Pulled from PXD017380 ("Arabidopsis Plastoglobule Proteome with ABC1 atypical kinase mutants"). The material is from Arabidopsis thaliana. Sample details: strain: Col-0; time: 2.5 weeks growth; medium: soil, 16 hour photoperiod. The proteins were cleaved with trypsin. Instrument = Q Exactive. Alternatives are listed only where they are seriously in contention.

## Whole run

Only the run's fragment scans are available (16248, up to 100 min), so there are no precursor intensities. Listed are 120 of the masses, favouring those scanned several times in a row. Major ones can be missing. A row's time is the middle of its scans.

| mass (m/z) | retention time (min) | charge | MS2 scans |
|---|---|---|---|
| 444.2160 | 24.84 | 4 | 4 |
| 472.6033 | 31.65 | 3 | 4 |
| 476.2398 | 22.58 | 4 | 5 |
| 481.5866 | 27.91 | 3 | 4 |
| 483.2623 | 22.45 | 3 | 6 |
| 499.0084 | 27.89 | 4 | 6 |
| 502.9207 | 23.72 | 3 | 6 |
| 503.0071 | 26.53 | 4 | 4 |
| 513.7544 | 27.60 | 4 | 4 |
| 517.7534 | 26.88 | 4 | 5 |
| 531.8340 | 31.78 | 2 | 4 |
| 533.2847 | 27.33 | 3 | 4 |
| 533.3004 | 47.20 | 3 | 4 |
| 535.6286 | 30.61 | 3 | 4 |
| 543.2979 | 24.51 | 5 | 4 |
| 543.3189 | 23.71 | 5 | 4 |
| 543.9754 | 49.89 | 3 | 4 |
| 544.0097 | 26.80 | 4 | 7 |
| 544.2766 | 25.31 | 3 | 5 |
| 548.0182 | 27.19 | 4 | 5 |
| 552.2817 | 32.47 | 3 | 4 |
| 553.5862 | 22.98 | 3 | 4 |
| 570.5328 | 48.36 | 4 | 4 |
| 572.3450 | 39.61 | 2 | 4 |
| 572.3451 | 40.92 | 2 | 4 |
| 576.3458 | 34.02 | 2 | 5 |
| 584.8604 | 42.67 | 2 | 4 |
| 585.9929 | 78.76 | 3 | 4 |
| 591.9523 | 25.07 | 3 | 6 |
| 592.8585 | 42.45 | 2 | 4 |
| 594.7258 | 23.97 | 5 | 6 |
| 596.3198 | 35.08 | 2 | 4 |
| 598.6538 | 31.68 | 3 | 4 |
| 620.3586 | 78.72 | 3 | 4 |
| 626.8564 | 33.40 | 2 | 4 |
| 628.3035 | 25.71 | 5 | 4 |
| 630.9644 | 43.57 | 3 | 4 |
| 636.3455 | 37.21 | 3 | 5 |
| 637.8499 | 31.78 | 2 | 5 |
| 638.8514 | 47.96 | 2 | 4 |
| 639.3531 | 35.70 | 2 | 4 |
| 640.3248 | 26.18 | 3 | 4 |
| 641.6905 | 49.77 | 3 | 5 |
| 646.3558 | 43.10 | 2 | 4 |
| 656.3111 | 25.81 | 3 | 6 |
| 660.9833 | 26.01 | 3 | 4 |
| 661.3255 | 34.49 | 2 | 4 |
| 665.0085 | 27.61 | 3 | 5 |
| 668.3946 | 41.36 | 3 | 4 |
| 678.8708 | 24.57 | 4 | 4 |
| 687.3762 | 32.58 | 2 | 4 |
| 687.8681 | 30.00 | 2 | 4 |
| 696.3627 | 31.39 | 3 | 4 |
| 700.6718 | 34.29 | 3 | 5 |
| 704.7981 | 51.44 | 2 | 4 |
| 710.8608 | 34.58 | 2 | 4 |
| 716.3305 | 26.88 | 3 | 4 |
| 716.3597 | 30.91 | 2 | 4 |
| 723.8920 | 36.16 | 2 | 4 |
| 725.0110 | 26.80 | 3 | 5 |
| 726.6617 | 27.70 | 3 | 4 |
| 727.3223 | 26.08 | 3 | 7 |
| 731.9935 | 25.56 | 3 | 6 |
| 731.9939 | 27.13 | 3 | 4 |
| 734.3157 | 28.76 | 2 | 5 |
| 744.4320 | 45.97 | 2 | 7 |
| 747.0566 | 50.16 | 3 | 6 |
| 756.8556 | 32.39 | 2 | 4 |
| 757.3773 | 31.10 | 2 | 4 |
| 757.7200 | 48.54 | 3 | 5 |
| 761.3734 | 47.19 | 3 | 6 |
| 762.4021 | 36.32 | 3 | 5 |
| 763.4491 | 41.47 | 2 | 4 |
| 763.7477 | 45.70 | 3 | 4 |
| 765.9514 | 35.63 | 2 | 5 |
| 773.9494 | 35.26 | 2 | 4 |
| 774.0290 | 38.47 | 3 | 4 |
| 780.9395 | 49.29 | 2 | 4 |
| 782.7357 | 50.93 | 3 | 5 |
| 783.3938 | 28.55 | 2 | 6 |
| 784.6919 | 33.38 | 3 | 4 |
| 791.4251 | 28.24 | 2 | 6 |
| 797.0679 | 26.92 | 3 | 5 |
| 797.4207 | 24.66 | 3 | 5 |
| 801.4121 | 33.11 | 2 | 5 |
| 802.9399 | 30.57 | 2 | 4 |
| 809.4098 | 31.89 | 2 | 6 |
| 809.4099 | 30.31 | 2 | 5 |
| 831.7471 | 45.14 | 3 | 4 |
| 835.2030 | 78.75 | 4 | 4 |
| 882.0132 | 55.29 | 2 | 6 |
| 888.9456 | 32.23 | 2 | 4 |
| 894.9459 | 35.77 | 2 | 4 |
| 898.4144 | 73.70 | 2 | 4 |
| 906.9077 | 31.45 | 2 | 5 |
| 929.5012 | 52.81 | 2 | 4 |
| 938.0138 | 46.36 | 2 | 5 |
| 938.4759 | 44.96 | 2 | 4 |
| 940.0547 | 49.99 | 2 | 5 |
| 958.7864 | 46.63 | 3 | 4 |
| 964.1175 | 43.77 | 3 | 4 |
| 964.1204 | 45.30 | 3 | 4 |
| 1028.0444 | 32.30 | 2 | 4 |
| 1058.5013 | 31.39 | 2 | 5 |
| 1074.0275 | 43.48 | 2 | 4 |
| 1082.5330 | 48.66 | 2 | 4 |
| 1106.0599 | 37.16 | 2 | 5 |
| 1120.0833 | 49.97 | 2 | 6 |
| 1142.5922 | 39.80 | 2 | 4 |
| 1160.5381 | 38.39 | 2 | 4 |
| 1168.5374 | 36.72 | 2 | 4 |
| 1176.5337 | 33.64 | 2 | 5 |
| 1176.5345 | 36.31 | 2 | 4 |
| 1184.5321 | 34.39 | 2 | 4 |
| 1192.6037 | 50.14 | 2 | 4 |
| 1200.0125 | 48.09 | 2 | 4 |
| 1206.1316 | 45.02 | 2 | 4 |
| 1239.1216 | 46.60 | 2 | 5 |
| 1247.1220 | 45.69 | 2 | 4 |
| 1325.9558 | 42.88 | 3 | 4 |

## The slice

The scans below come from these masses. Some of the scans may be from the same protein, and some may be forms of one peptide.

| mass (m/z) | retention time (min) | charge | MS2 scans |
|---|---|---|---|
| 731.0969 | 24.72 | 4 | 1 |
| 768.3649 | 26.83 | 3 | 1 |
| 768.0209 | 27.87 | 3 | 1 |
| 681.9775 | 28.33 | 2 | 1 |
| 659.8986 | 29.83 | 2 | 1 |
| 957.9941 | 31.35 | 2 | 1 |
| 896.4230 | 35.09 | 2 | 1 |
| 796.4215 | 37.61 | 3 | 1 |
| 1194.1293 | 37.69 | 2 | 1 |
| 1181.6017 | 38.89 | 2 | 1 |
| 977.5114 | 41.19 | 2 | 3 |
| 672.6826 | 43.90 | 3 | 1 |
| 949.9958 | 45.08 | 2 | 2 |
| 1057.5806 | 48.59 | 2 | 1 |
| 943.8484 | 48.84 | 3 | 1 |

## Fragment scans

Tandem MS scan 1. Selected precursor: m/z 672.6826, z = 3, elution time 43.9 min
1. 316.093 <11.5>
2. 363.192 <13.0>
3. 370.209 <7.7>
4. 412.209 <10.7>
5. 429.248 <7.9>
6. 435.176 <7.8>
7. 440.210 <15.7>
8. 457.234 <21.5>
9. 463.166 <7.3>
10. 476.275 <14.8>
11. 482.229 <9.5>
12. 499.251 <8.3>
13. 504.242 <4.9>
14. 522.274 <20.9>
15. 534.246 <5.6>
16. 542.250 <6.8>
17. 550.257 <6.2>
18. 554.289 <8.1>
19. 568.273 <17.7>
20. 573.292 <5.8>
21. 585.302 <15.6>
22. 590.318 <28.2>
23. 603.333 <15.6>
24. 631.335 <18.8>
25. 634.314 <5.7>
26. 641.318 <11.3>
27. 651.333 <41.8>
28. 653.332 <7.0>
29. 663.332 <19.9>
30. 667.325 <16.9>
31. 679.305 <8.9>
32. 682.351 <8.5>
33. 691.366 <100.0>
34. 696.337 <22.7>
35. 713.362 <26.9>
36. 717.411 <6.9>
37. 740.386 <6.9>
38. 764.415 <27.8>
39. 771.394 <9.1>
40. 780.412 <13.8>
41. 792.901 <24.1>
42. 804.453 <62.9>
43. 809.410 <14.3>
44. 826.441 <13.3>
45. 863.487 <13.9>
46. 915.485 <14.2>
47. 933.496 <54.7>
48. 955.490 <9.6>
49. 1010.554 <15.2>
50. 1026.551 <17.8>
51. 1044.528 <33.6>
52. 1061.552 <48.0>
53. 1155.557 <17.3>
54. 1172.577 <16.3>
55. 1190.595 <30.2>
Peptide call: ASANLQQLEQEITNLESK
Confidence: 99%
Could also be: none found
Source protein: Peptide chain release factor PrfB1, chloroplastic (PRFB1, Q9LVY0)
Ion assignments: 363.192 [y3] | 370.209 [int LQQ] | 476.275 [y4] | 499.251 [int QQLE] | 522.274 [y9-18^2] | 568.273 [b6-17] | 573.292 [y5-17] | 585.302 [b6] | 590.318 [y5] | 691.366 [y6] | 696.337 [b7-17] | 713.362 [b7] | 771.394 [y13-18^2] | 804.453 [y7] | 826.441 [b8] | 915.485 [y8-18] | 933.496 [y8] | 955.490 [b9] | 1044.528 [y9-17] | 1061.552 [y9] | 1172.577 [y10-18] | 1190.595 [y10]
Likely co-fragmented peptide: QGM(ox)FVIPFMTR/2 at m/z 671.84, with 651.333 [y5] | 764.415 [y6] | 863.487 [y7] | 1010.554 [y8]

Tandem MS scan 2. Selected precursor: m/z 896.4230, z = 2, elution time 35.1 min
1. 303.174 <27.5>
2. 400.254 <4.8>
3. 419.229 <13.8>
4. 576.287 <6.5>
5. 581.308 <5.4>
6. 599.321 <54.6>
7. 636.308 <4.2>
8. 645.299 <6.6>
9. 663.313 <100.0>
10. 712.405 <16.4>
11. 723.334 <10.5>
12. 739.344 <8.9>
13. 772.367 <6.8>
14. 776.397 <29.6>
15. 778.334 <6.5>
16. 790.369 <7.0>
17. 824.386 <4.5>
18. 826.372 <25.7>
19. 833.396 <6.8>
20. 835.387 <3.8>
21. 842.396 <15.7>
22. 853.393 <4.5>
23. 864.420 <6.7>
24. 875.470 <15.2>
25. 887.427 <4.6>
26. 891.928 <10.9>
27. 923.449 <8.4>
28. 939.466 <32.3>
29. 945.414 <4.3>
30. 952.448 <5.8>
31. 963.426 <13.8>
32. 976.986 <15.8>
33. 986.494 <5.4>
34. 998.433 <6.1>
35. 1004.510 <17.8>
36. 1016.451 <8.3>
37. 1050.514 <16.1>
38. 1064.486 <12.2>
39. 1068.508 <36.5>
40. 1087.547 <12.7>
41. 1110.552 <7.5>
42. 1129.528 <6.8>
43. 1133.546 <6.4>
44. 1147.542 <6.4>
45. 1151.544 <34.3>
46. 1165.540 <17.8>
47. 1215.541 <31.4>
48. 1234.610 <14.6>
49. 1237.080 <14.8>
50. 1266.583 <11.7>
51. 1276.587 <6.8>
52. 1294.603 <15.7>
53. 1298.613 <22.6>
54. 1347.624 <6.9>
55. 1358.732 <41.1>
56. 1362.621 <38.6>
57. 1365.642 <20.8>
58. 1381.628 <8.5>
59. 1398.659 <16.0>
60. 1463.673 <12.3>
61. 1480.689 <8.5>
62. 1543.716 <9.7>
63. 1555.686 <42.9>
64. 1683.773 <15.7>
Peptide call: LAGSTFM(ox)EYLPM(ox)GGSAK
Confidence: 99%
Could also be: none found
Source protein: Aspartate aminotransferase, mitochondrial (ASP1, P46643)
Ion assignments: 419.229 [y5] | 599.321 [y7-64] | 645.299 [y7-18] | 663.313 [y7] | 712.405 [y8-64] | 723.334 [y13-18^2] | 776.397 [y8] | 864.420 [parent-64^2] | 875.470 [y9-64] | 887.427 [parent-18^2] | 939.466 [y9] | 952.448 [b9-64] | 998.433 [b9-18] | 1004.510 [y10-64] | 1016.451 [b9] | 1068.508 [y10] | 1129.528 [b10] | 1151.544 [y11-64] | 1215.541 [y11] | 1298.613 [y12-64] | 1362.621 [y12] | 1463.673 [y13] | 1543.716 [y15-64]

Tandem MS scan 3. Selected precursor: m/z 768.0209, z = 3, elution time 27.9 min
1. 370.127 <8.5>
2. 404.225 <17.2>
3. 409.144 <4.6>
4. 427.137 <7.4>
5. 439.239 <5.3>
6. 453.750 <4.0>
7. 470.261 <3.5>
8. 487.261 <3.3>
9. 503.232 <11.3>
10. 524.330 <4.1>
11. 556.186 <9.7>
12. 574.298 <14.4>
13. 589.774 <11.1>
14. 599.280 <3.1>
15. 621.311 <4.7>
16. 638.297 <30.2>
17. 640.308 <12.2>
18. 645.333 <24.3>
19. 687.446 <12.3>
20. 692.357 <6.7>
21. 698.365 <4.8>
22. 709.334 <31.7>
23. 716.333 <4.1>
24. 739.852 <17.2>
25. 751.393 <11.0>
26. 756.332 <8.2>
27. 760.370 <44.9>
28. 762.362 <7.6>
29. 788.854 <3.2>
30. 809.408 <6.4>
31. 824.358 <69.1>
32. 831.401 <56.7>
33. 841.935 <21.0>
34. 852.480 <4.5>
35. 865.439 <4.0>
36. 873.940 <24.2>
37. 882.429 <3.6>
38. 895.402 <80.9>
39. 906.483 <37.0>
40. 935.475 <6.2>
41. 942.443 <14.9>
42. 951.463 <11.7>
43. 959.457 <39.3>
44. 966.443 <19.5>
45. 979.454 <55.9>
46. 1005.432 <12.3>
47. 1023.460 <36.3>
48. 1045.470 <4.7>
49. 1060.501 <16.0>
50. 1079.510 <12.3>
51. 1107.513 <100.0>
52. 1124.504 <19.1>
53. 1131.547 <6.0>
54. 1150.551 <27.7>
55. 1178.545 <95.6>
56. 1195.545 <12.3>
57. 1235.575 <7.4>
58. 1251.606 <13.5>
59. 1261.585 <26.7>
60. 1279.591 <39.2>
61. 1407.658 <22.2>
Peptide call: (pyro)-QEEGEGRPLQATQADASM(ox)GATR
Confidence: 99%
Could also be: none found
Source protein: Cell division protein FtsZ homolog 2-2, chloroplastic (FTSZ2-2, Q9LXJ0)
Ion assignments: 370.127 [b3] | 404.225 [y4] | 409.144 [b4-18] | 503.232 [y10-18^2] | 556.186 [b5] | 574.298 [y6-64] | 589.774 [b11^2] | 638.297 [y6] | 640.308 [b12^2] | 645.333 [y7-64] | 709.334 [y7] | 739.852 [b14^2] | 788.854 [b15-17^2] | 824.358 [y8] | 831.401 [y9-64] | 841.935 [y17-64^2] | 873.940 [y17^2] | 895.402 [y9] | 951.463 [a9] | 959.457 [y10-64] | 979.454 [b9] | 1005.432 [y10-18] | 1023.460 [y10] | 1060.501 [y11-64] | 1079.510 [a10] | 1107.513 [b10] | 1124.504 [y11] | 1131.547 [y12-64] | 1150.551 [a11] | 1178.545 [b11] | 1195.545 [y12] | 1251.606 [a12] | 1261.585 [b12-18] | 1279.591 [b12] | 1407.658 [b13]

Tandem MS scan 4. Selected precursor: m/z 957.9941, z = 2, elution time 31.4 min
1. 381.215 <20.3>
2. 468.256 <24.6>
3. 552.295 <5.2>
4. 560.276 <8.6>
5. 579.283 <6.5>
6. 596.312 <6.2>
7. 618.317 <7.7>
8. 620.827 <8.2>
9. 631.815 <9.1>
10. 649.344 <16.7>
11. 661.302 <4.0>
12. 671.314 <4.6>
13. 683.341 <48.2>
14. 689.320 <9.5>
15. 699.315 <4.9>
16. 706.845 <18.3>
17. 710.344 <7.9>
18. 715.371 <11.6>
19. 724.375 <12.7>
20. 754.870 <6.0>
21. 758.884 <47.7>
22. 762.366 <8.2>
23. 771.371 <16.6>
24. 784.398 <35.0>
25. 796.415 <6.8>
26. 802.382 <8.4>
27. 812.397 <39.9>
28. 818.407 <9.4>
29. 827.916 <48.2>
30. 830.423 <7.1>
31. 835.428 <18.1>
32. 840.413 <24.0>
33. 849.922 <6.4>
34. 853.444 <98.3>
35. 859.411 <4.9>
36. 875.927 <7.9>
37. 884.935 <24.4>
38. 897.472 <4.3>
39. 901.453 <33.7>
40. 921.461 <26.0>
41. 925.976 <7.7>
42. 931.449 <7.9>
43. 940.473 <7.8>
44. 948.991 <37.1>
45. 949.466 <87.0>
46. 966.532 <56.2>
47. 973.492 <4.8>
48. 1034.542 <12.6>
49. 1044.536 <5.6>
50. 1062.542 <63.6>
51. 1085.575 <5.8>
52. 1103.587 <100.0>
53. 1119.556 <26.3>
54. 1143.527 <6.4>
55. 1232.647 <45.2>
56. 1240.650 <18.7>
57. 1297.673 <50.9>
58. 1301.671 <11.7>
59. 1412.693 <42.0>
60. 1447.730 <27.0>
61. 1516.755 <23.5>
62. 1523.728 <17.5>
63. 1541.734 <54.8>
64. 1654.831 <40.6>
Peptide call: IFLEDGHHIGISQSYAK
Confidence: 99%
Could also be: none found
Source protein: Aspartate aminotransferase, mitochondrial (ASP1, P46643)
Ion assignments: 381.215 [y3] | 552.295 [y10^2] | 560.276 [b10^2] | 579.283 [y5-17] | 596.312 [y5] | 618.317 [b5] | 620.827 [y11^2] | 649.344 [y12^2] | 683.341 [y6] | 706.845 [y13^2] | 715.371 [b13-18^2] | 724.375 [b13^2] | 758.884 [b14-18^2] | 762.366 [y14-18^2] | 771.371 [y14^2] | 784.398 [a7] | 796.415 [y7] | 812.397 [b7] | 827.916 [y15^2] | 835.428 [y8-18] | 840.413 [b15-18^2] | 853.444 [y8] | 875.927 [b16-18^2] | 884.935 [b16^2] | 901.453 [y16^2] | 921.461 [a8] | 931.449 [b8-18] | 948.991 [parent-18^2] | 949.466 [b8] | 966.532 [y9] | 1034.542 [a9] | 1044.536 [b9-18] | 1062.542 [b9] | 1085.575 [y10-18] | 1103.587 [y10] | 1119.556 [b10] | 1232.647 [b11] | 1240.650 [y11] | 1297.673 [y12] | 1301.671 [b12-18] | 1412.693 [y13] | 1447.730 [b13] | 1516.755 [b14-18] | 1523.728 [y14-18] | 1541.734 [y14] | 1654.831 [y15]

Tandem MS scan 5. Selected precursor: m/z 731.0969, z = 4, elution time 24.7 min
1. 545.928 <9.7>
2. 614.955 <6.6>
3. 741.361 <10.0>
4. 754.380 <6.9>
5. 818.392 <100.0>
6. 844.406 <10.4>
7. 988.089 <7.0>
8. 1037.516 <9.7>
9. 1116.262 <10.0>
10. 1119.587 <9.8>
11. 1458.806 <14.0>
Peptide call: TSEEKPTAEANQPGLDSESKDSVTDSAK
Confidence: 60%
Could also be: none of these 40%
Source protein: GrpE protein homolog 2, mitochondrial (Mge2, Q8LB47), if the peptide is right
Ion assignments: 545.928 [y16^3] | 741.361 [y14^2] | 818.392 [y16^2] | 844.406 [b8] | 1037.516 [y10]

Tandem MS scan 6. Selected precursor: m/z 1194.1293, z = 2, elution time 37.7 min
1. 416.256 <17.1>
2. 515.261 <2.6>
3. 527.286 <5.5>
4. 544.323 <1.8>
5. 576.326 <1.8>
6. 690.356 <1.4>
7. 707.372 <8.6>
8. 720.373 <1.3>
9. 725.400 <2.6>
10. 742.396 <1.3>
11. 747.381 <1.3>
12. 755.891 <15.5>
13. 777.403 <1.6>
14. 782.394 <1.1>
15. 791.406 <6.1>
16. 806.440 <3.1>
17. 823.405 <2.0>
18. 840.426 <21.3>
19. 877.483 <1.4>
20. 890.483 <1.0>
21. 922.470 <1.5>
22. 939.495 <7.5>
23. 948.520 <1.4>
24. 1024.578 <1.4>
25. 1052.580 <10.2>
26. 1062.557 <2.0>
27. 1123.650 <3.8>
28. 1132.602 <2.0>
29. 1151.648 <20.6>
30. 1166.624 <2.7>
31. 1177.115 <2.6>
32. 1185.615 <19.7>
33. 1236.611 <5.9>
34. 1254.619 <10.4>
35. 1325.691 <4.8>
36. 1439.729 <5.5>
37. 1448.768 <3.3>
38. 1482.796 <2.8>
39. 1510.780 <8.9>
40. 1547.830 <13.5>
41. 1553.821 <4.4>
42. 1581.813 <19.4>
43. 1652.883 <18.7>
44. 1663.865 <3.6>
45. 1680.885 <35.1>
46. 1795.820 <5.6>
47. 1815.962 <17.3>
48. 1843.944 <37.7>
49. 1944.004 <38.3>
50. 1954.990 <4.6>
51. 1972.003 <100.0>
Peptide call: RTEQPLDVLVC(pam)NAAVYQPTAK
Confidence: 90%
Could also be: none found
Source protein: Protochlorophyllide reductase C, chloroplastic (PORC, O48741)
Ion assignments: 416.256 [y4] | 515.261 [b4] | 527.286 [y5-17] | 576.326 [b10^2] | 690.356 [y6-17] | 707.372 [y6] | 720.373 [b12^2] | 725.400 [b6] | 747.381 [b13-17^2] | 755.891 [b13^2] | 791.406 [b14^2] | 806.440 [y7] | 823.405 [b7-17] | 840.426 [b7] | 877.483 [y8] | 922.470 [b16^2] | 939.495 [b8] | 948.520 [y9] | 1024.578 [a9] | 1052.580 [b9] | 1062.557 [y10] | 1123.650 [a10] | 1151.648 [b10] | 1185.615 [parent-17^2] | 1236.611 [y11] | 1325.691 [b11] | 1439.729 [b12] | 1448.768 [y13] | 1510.780 [b13] | 1547.830 [y14] | 1553.821 [a14] | 1581.813 [b14] | 1652.883 [a15] | 1663.865 [b15-17] | 1680.885 [b15] | 1815.962 [a16] | 1843.944 [b16] | 1944.004 [a17] | 1954.990 [b17-17] | 1972.003 [b17]

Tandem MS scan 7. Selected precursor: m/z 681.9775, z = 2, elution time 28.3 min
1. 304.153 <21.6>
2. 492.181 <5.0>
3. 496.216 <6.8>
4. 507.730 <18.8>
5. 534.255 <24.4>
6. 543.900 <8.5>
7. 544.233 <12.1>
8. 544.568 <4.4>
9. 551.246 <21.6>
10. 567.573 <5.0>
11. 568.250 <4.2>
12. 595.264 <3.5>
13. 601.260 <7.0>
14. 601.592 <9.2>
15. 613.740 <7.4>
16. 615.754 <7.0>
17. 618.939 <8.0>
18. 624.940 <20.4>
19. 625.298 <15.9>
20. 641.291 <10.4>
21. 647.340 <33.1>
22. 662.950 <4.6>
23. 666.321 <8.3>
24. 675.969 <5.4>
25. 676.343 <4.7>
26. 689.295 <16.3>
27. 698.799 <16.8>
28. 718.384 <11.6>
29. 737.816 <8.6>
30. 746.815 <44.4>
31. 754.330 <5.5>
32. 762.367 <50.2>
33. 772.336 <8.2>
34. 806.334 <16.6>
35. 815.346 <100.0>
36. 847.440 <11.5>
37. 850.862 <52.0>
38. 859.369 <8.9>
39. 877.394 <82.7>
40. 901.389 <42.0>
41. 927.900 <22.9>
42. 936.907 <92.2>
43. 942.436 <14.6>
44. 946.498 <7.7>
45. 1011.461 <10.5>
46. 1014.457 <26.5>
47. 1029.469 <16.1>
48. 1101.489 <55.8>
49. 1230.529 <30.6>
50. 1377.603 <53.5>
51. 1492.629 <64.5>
Peptide call: none found

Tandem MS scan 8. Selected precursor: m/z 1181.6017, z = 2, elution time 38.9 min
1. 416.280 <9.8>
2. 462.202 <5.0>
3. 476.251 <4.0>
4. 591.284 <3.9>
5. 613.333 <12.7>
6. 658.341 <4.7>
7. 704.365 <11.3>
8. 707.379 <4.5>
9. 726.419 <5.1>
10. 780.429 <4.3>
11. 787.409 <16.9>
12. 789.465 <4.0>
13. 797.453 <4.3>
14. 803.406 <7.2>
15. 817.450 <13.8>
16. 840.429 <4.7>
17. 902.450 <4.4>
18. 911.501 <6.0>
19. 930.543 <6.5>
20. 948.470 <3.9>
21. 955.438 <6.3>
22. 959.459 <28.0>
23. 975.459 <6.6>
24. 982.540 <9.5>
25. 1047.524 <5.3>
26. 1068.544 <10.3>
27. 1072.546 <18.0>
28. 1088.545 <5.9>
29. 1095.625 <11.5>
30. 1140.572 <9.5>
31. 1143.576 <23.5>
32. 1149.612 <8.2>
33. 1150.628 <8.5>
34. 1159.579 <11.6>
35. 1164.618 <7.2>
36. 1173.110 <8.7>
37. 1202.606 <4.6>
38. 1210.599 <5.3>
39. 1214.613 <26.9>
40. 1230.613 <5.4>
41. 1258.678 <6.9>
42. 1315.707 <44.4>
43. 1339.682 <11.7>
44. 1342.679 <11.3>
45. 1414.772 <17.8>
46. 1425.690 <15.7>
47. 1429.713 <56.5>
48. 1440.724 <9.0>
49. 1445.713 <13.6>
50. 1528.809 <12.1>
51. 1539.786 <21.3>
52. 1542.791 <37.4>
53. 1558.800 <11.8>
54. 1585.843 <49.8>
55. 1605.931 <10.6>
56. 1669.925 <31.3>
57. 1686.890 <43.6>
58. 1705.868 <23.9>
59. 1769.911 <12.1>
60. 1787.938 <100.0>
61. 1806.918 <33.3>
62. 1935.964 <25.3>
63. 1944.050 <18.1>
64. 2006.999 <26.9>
Peptide call: ISM(ox)AGVTTGNVGYLANAIHEVTK
Confidence: 90%
Could also be: none found
Source protein: Aspartate aminotransferase, mitochondrial (ASP1, P46643)
Ion assignments: 613.333 [y5] | 726.419 [y6] | 780.429 [y7-17] | 797.453 [y7] | 911.501 [y8] | 982.540 [y9] | 1047.524 [b11] | 1072.546 [y21-18^2] | 1095.625 [y10] | 1149.612 [parent-64^2] | 1173.110 [parent-17^2] | 1258.678 [y11] | 1315.707 [y12] | 1414.772 [y13] | 1528.809 [y14] | 1585.843 [y15] | 1686.890 [y16] | 1769.911 [y17-18] | 1787.938 [y17] | 1944.050 [y19]

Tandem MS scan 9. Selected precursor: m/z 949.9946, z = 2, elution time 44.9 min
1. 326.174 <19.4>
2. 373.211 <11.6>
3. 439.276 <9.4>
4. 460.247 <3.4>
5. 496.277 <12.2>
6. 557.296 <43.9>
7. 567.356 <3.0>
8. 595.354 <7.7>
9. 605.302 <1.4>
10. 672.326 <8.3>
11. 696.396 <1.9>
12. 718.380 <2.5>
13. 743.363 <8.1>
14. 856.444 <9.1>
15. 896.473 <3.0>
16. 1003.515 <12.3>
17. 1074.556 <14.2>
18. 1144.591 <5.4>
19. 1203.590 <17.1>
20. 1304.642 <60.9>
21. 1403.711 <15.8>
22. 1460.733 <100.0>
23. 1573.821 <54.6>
Peptide call: DPILGVTEAFLADPSPEK
Confidence: 99%
Could also be: none found
Source protein: Aspartate aminotransferase, mitochondrial (ASP1, P46643)
Ion assignments: 326.174 [b3] | 373.211 [y3] | 460.247 [y4] | 496.277 [b5] | 557.296 [y5] | 567.356 [a6] | 595.354 [b6] | 672.326 [y6] | 696.396 [b7] | 743.363 [y7] | 856.444 [y8] | 896.473 [b9] | 1003.515 [y9] | 1074.556 [y10] | 1203.590 [y11] | 1304.642 [y12] | 1403.711 [y13] | 1460.733 [y14] | 1573.821 [y15]

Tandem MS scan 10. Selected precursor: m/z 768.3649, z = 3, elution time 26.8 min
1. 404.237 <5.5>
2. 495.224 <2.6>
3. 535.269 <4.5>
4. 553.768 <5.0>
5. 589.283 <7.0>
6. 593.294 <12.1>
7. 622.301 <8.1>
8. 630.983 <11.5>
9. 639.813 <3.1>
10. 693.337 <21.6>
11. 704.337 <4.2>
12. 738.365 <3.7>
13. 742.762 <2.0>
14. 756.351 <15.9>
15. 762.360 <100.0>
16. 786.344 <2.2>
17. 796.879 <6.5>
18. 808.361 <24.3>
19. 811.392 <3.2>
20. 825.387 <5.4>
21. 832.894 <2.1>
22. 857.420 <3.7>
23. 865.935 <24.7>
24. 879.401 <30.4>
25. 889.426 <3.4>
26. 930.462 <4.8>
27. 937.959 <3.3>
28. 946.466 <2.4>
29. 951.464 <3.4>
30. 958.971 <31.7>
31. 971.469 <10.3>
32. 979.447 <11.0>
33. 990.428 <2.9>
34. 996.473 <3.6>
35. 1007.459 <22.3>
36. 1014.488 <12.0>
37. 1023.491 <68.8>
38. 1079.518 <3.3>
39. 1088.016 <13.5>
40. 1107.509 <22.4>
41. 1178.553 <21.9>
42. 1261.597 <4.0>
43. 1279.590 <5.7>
Peptide call: QEEGEGRPLQATQADASMGATR
Confidence: 99%
Could also be: none found
Source protein: Cell division protein FtsZ homolog 2-2, chloroplastic (FTSZ2-2, Q9LXJ0)
Ion assignments: 495.224 [y10-18^2] | 535.269 [y5] | 553.768 [b10-18^2] | 589.283 [b11-18^2] | 622.301 [y6] | 639.813 [b12-18^2] | 693.337 [y7] | 704.337 [b13-17^2] | 762.360 [parent-18^3] | 786.344 [b7] | 796.879 [b15-18^2] | 808.361 [y8] | 832.894 [b16-17^2] | 857.420 [y17-17^2] | 865.935 [y17^2] | 879.401 [y9] | 930.462 [y18^2] | 958.971 [y19^2] | 979.447 [b9-17] | 990.428 [y10-17] | 996.473 [b9] | 1007.459 [y10] | 1014.488 [y20-18^2] | 1023.491 [y20^2] | 1088.016 [y21^2] | 1107.509 [b10-17] | 1178.553 [b11-17] | 1279.590 [b12-17]

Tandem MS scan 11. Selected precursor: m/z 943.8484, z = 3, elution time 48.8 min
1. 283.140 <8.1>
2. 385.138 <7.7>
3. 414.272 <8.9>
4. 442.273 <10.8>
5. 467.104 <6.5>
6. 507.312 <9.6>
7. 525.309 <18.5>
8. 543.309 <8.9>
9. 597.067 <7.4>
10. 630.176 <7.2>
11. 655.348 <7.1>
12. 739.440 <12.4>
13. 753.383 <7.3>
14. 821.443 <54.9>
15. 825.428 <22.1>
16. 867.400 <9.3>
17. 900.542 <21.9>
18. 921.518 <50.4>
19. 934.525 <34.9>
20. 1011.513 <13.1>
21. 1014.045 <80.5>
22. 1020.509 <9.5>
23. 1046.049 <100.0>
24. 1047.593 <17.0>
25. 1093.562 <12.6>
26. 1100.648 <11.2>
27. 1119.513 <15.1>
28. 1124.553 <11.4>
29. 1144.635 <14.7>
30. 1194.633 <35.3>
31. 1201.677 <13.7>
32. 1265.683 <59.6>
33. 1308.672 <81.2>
Peptide call: VASAITPVPGGVGPM(ox)TIAM(ox)LLSNTLTSAK
Confidence: 90%
Could also be: none found
Source protein: Bifunctional protein FolD 4, chloroplastic (FOLD4, O65271)
Ion assignments: 414.272 [a5] | 442.273 [b5] | 525.309 [b6-18] | 543.309 [b6] | 739.440 [b8] | 821.443 [y8] | 934.525 [y9] | 1014.045 [y21-64^2] | 1046.049 [y21^2] | 1047.593 [y10] | 1194.633 [y11] | 1201.677 [y12-64] | 1265.683 [y12]

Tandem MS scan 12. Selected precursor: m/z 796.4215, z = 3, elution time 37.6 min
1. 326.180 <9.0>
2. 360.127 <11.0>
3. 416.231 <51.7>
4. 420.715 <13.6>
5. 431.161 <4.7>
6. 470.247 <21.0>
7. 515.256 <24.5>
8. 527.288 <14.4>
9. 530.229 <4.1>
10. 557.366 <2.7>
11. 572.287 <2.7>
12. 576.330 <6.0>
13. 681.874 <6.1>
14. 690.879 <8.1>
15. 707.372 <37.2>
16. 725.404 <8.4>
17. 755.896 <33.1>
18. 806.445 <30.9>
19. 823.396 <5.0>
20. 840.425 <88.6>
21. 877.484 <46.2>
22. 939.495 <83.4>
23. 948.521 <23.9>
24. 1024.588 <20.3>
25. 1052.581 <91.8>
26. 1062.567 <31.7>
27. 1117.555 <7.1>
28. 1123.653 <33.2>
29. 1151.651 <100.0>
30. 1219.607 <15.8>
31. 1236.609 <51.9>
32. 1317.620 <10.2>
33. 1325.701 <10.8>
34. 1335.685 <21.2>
The same neutral mass as scan 6, at another charge and at about the same time. Recurring here: that scan's b11, b13^2, y6, y7, y8, y9, y10 and y11.
Peptide call: RTEQPLDVLVC(pam)NAAVYQPTAK
Confidence: 90%
Could also be: none found
Source protein: Protochlorophyllide reductase C, chloroplastic (PORC, O48741)
Ion assignments: 420.715 [b7^2] | 470.247 [b8^2] | 515.256 [b4] | 527.288 [y5-17] | 576.330 [b10^2] | 707.372 [y6] | 725.404 [b6] | 755.896 [b13^2] | 806.445 [y7] | 823.396 [b7-17] | 840.425 [b7] | 877.484 [y8] | 939.495 [b8] | 948.521 [y9] | 1024.588 [a9] | 1052.581 [b9] | 1062.567 [y10] | 1123.653 [a10] | 1151.651 [b10] | 1236.609 [y11] | 1325.701 [b11] | 1335.685 [y12]

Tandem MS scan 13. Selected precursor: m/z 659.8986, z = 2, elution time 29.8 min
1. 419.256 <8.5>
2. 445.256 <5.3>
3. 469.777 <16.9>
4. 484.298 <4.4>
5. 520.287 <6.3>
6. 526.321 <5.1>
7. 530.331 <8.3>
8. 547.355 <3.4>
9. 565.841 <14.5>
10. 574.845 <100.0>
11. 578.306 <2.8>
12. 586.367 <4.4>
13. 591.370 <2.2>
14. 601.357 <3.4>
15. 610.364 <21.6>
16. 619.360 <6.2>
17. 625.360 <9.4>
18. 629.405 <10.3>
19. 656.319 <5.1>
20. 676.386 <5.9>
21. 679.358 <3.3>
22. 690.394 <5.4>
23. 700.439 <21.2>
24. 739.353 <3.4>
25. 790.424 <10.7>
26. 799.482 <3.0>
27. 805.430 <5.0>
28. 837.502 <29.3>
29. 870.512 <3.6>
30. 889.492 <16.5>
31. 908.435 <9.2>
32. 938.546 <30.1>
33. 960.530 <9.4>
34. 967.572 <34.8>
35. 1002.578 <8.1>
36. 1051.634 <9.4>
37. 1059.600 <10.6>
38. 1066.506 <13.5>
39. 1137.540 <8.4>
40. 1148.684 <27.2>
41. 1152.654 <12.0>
Peptide call: VAPLTHAVGNVLK
Confidence: 99%
Could also be: none found
Source protein: Triose phosphate/phosphate translocator TPT, chloroplastic (TPT, Q9ZSR7)
Ion assignments: 419.256 [y8^2] | 469.777 [y9^2] | 520.287 [int PLTHA] | 526.321 [y10^2] | 530.331 [y5] | 565.841 [y11-18^2] | 574.845 [y11^2] | 610.364 [y12^2] | 619.360 [b6] | 629.405 [y6] | 690.394 [b7] | 700.439 [y7] | 837.502 [y8] | 938.546 [y9] | 960.530 [b10] | 1051.634 [y10] | 1059.600 [b11] | 1148.684 [y11]
Likely co-fragmented peptide: APGGAPANVAVGIAR/2 at m/z 660.88, with 586.367 [y6] | 799.482 [y8] | 967.572 [y10] | 1152.654 [y13]

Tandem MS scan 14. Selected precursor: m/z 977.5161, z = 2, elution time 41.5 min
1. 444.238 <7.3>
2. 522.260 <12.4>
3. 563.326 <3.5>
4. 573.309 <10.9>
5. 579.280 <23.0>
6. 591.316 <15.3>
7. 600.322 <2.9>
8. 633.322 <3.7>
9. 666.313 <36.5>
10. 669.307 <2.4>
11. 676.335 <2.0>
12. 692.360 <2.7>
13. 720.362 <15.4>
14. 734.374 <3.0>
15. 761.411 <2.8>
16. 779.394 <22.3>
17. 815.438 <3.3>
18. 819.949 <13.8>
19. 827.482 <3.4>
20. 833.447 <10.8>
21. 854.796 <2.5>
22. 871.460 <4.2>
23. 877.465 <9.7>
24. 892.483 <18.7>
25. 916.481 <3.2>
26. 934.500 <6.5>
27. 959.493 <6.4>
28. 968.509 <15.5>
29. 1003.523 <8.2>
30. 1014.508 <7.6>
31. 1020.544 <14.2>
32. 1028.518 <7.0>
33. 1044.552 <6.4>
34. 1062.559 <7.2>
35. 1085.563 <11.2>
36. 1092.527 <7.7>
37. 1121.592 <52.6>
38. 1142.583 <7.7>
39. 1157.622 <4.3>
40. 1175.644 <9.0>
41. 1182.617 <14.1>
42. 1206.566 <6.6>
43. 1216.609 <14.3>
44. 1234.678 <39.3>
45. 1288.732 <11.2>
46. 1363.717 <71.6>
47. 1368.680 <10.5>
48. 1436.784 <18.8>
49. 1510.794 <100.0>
Peptide call: SLDKFELTQLLSGPYDK
Confidence: 99%
Could also be: none found
Source protein: Peptide chain release factor PrfB1, chloroplastic (PRFB1, Q9LVY0)
Ion assignments: 522.260 [y4] | 563.326 [a5] | 573.309 [b5-18] | 579.280 [y5] | 591.316 [b5] | 666.313 [y6] | 720.362 [b6] | 779.394 [y7] | 815.438 [b7-18] | 819.949 [y14^2] | 833.447 [b7] | 877.465 [y15^2] | 892.483 [y8] | 916.481 [b8-18] | 934.500 [b8] | 968.509 [parent-18^2] | 1003.523 [y9-17] | 1020.544 [y9] | 1044.552 [b9-18] | 1062.559 [b9] | 1121.592 [y10] | 1157.622 [b10-18] | 1175.644 [b10] | 1234.678 [y11] | 1288.732 [b11] | 1363.717 [y12] | 1510.794 [y13]

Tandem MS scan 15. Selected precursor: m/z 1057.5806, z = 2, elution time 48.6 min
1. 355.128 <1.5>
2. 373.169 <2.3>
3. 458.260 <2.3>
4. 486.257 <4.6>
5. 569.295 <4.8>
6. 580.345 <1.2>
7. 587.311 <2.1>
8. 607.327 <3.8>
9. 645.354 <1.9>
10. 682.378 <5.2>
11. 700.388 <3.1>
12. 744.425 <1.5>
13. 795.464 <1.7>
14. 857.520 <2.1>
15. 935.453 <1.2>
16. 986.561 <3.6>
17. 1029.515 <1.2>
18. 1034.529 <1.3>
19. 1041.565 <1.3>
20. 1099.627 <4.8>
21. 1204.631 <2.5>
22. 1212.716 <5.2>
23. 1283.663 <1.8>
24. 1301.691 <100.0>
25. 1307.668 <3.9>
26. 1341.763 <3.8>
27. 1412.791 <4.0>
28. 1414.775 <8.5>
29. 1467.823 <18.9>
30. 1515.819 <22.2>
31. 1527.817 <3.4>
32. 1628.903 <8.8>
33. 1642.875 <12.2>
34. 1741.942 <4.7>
Peptide call: GISDIITIPGLVNVDFADVR
Confidence: 90%
Could also be: none found
Source protein: Cell division protein FtsZ homolog 2-2, chloroplastic (FTSZ2-2, Q9LXJ0) (or a close relative)
Ion assignments: 373.169 [b4] | 458.260 [a5] | 486.257 [b5] | 580.345 [int PGLVNV] | 607.327 [y5] | 682.378 [b7-18] | 700.388 [b7] | 795.464 [b8-18] | 935.453 [y8] | 1034.529 [y9] | 1204.631 [y11] | 1283.663 [y12-18] | 1301.691 [y12] | 1414.775 [y13] | 1515.819 [y14] | 1628.903 [y15]
Likely co-fragmented peptide: EDQVDDAELLELVELEVR/2 at m/z 1057.53, with 645.354 [y5] | 744.425 [y6] | 1212.716 [y10] | 1341.763 [y11]

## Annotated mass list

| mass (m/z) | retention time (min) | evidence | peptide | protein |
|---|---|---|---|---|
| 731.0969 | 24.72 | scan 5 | TSEEKPTAEANQPGLDSESKDSVTDSAK (uncertain) | Mge2, if the peptide is right |
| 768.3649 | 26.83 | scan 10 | QEEGEGRPLQATQADASMGATR | FTSZ2-2 |
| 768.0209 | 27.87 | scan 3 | (pyro)-QEEGEGRPLQATQADASM(ox)GATR | FTSZ2-2 |
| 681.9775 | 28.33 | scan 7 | no label | - |
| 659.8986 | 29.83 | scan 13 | VAPLTHAVGNVLK | TPT |
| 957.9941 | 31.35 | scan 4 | IFLEDGHHIGISQSYAK | ASP1 |
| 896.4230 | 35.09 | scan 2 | LAGSTFM(ox)EYLPM(ox)GGSAK | ASP1 |
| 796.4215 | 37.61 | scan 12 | RTEQPLDVLVC(pam)NAAVYQPTAK | PORC |
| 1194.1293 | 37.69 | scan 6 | RTEQPLDVLVC(pam)NAAVYQPTAK | PORC |
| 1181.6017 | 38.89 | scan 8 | ISM(ox)AGVTTGNVGYLANAIHEVTK | ASP1 |
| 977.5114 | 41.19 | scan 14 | SLDKFELTQLLSGPYDK | PRFB1 |
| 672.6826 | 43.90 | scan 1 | ASANLQQLEQEITNLESK | PRFB1 |
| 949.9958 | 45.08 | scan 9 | DPILGVTEAFLADPSPEK | ASP1 |
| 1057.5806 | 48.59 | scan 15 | GISDIITIPGLVNVDFADVR | FTSZ2-2 (or a close relative) |
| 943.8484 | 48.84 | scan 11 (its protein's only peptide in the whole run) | VASAITPVPGGVGPM(ox)TIAM(ox)LLSNTLTSAK | FOLD4 (rests on one peptide) |

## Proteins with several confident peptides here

- Scans 1 and 14: 2 peptides of Peptide chain release factor PrfB1, chloroplastic (PRFB1, Q9LVY0). These scans cover residues 100-117 and 188-204 of its 456 residues.
- Scans 2, 4, 8 and 9: 4 peptides of Aspartate aminotransferase, mitochondrial (ASP1, P46643). These scans cover residues 42-59, 87-103, 261-277 and 406-428 of its 430 residues.
- Scans 3, 10 and 15: 2 peptides of Cell division protein FtsZ homolog 2-2, chloroplastic (FTSZ2-2, Q9LXJ0). These scans cover residues 301-320 and 423-444 of its 473 residues. 1 of the peptides could also come from a close relative.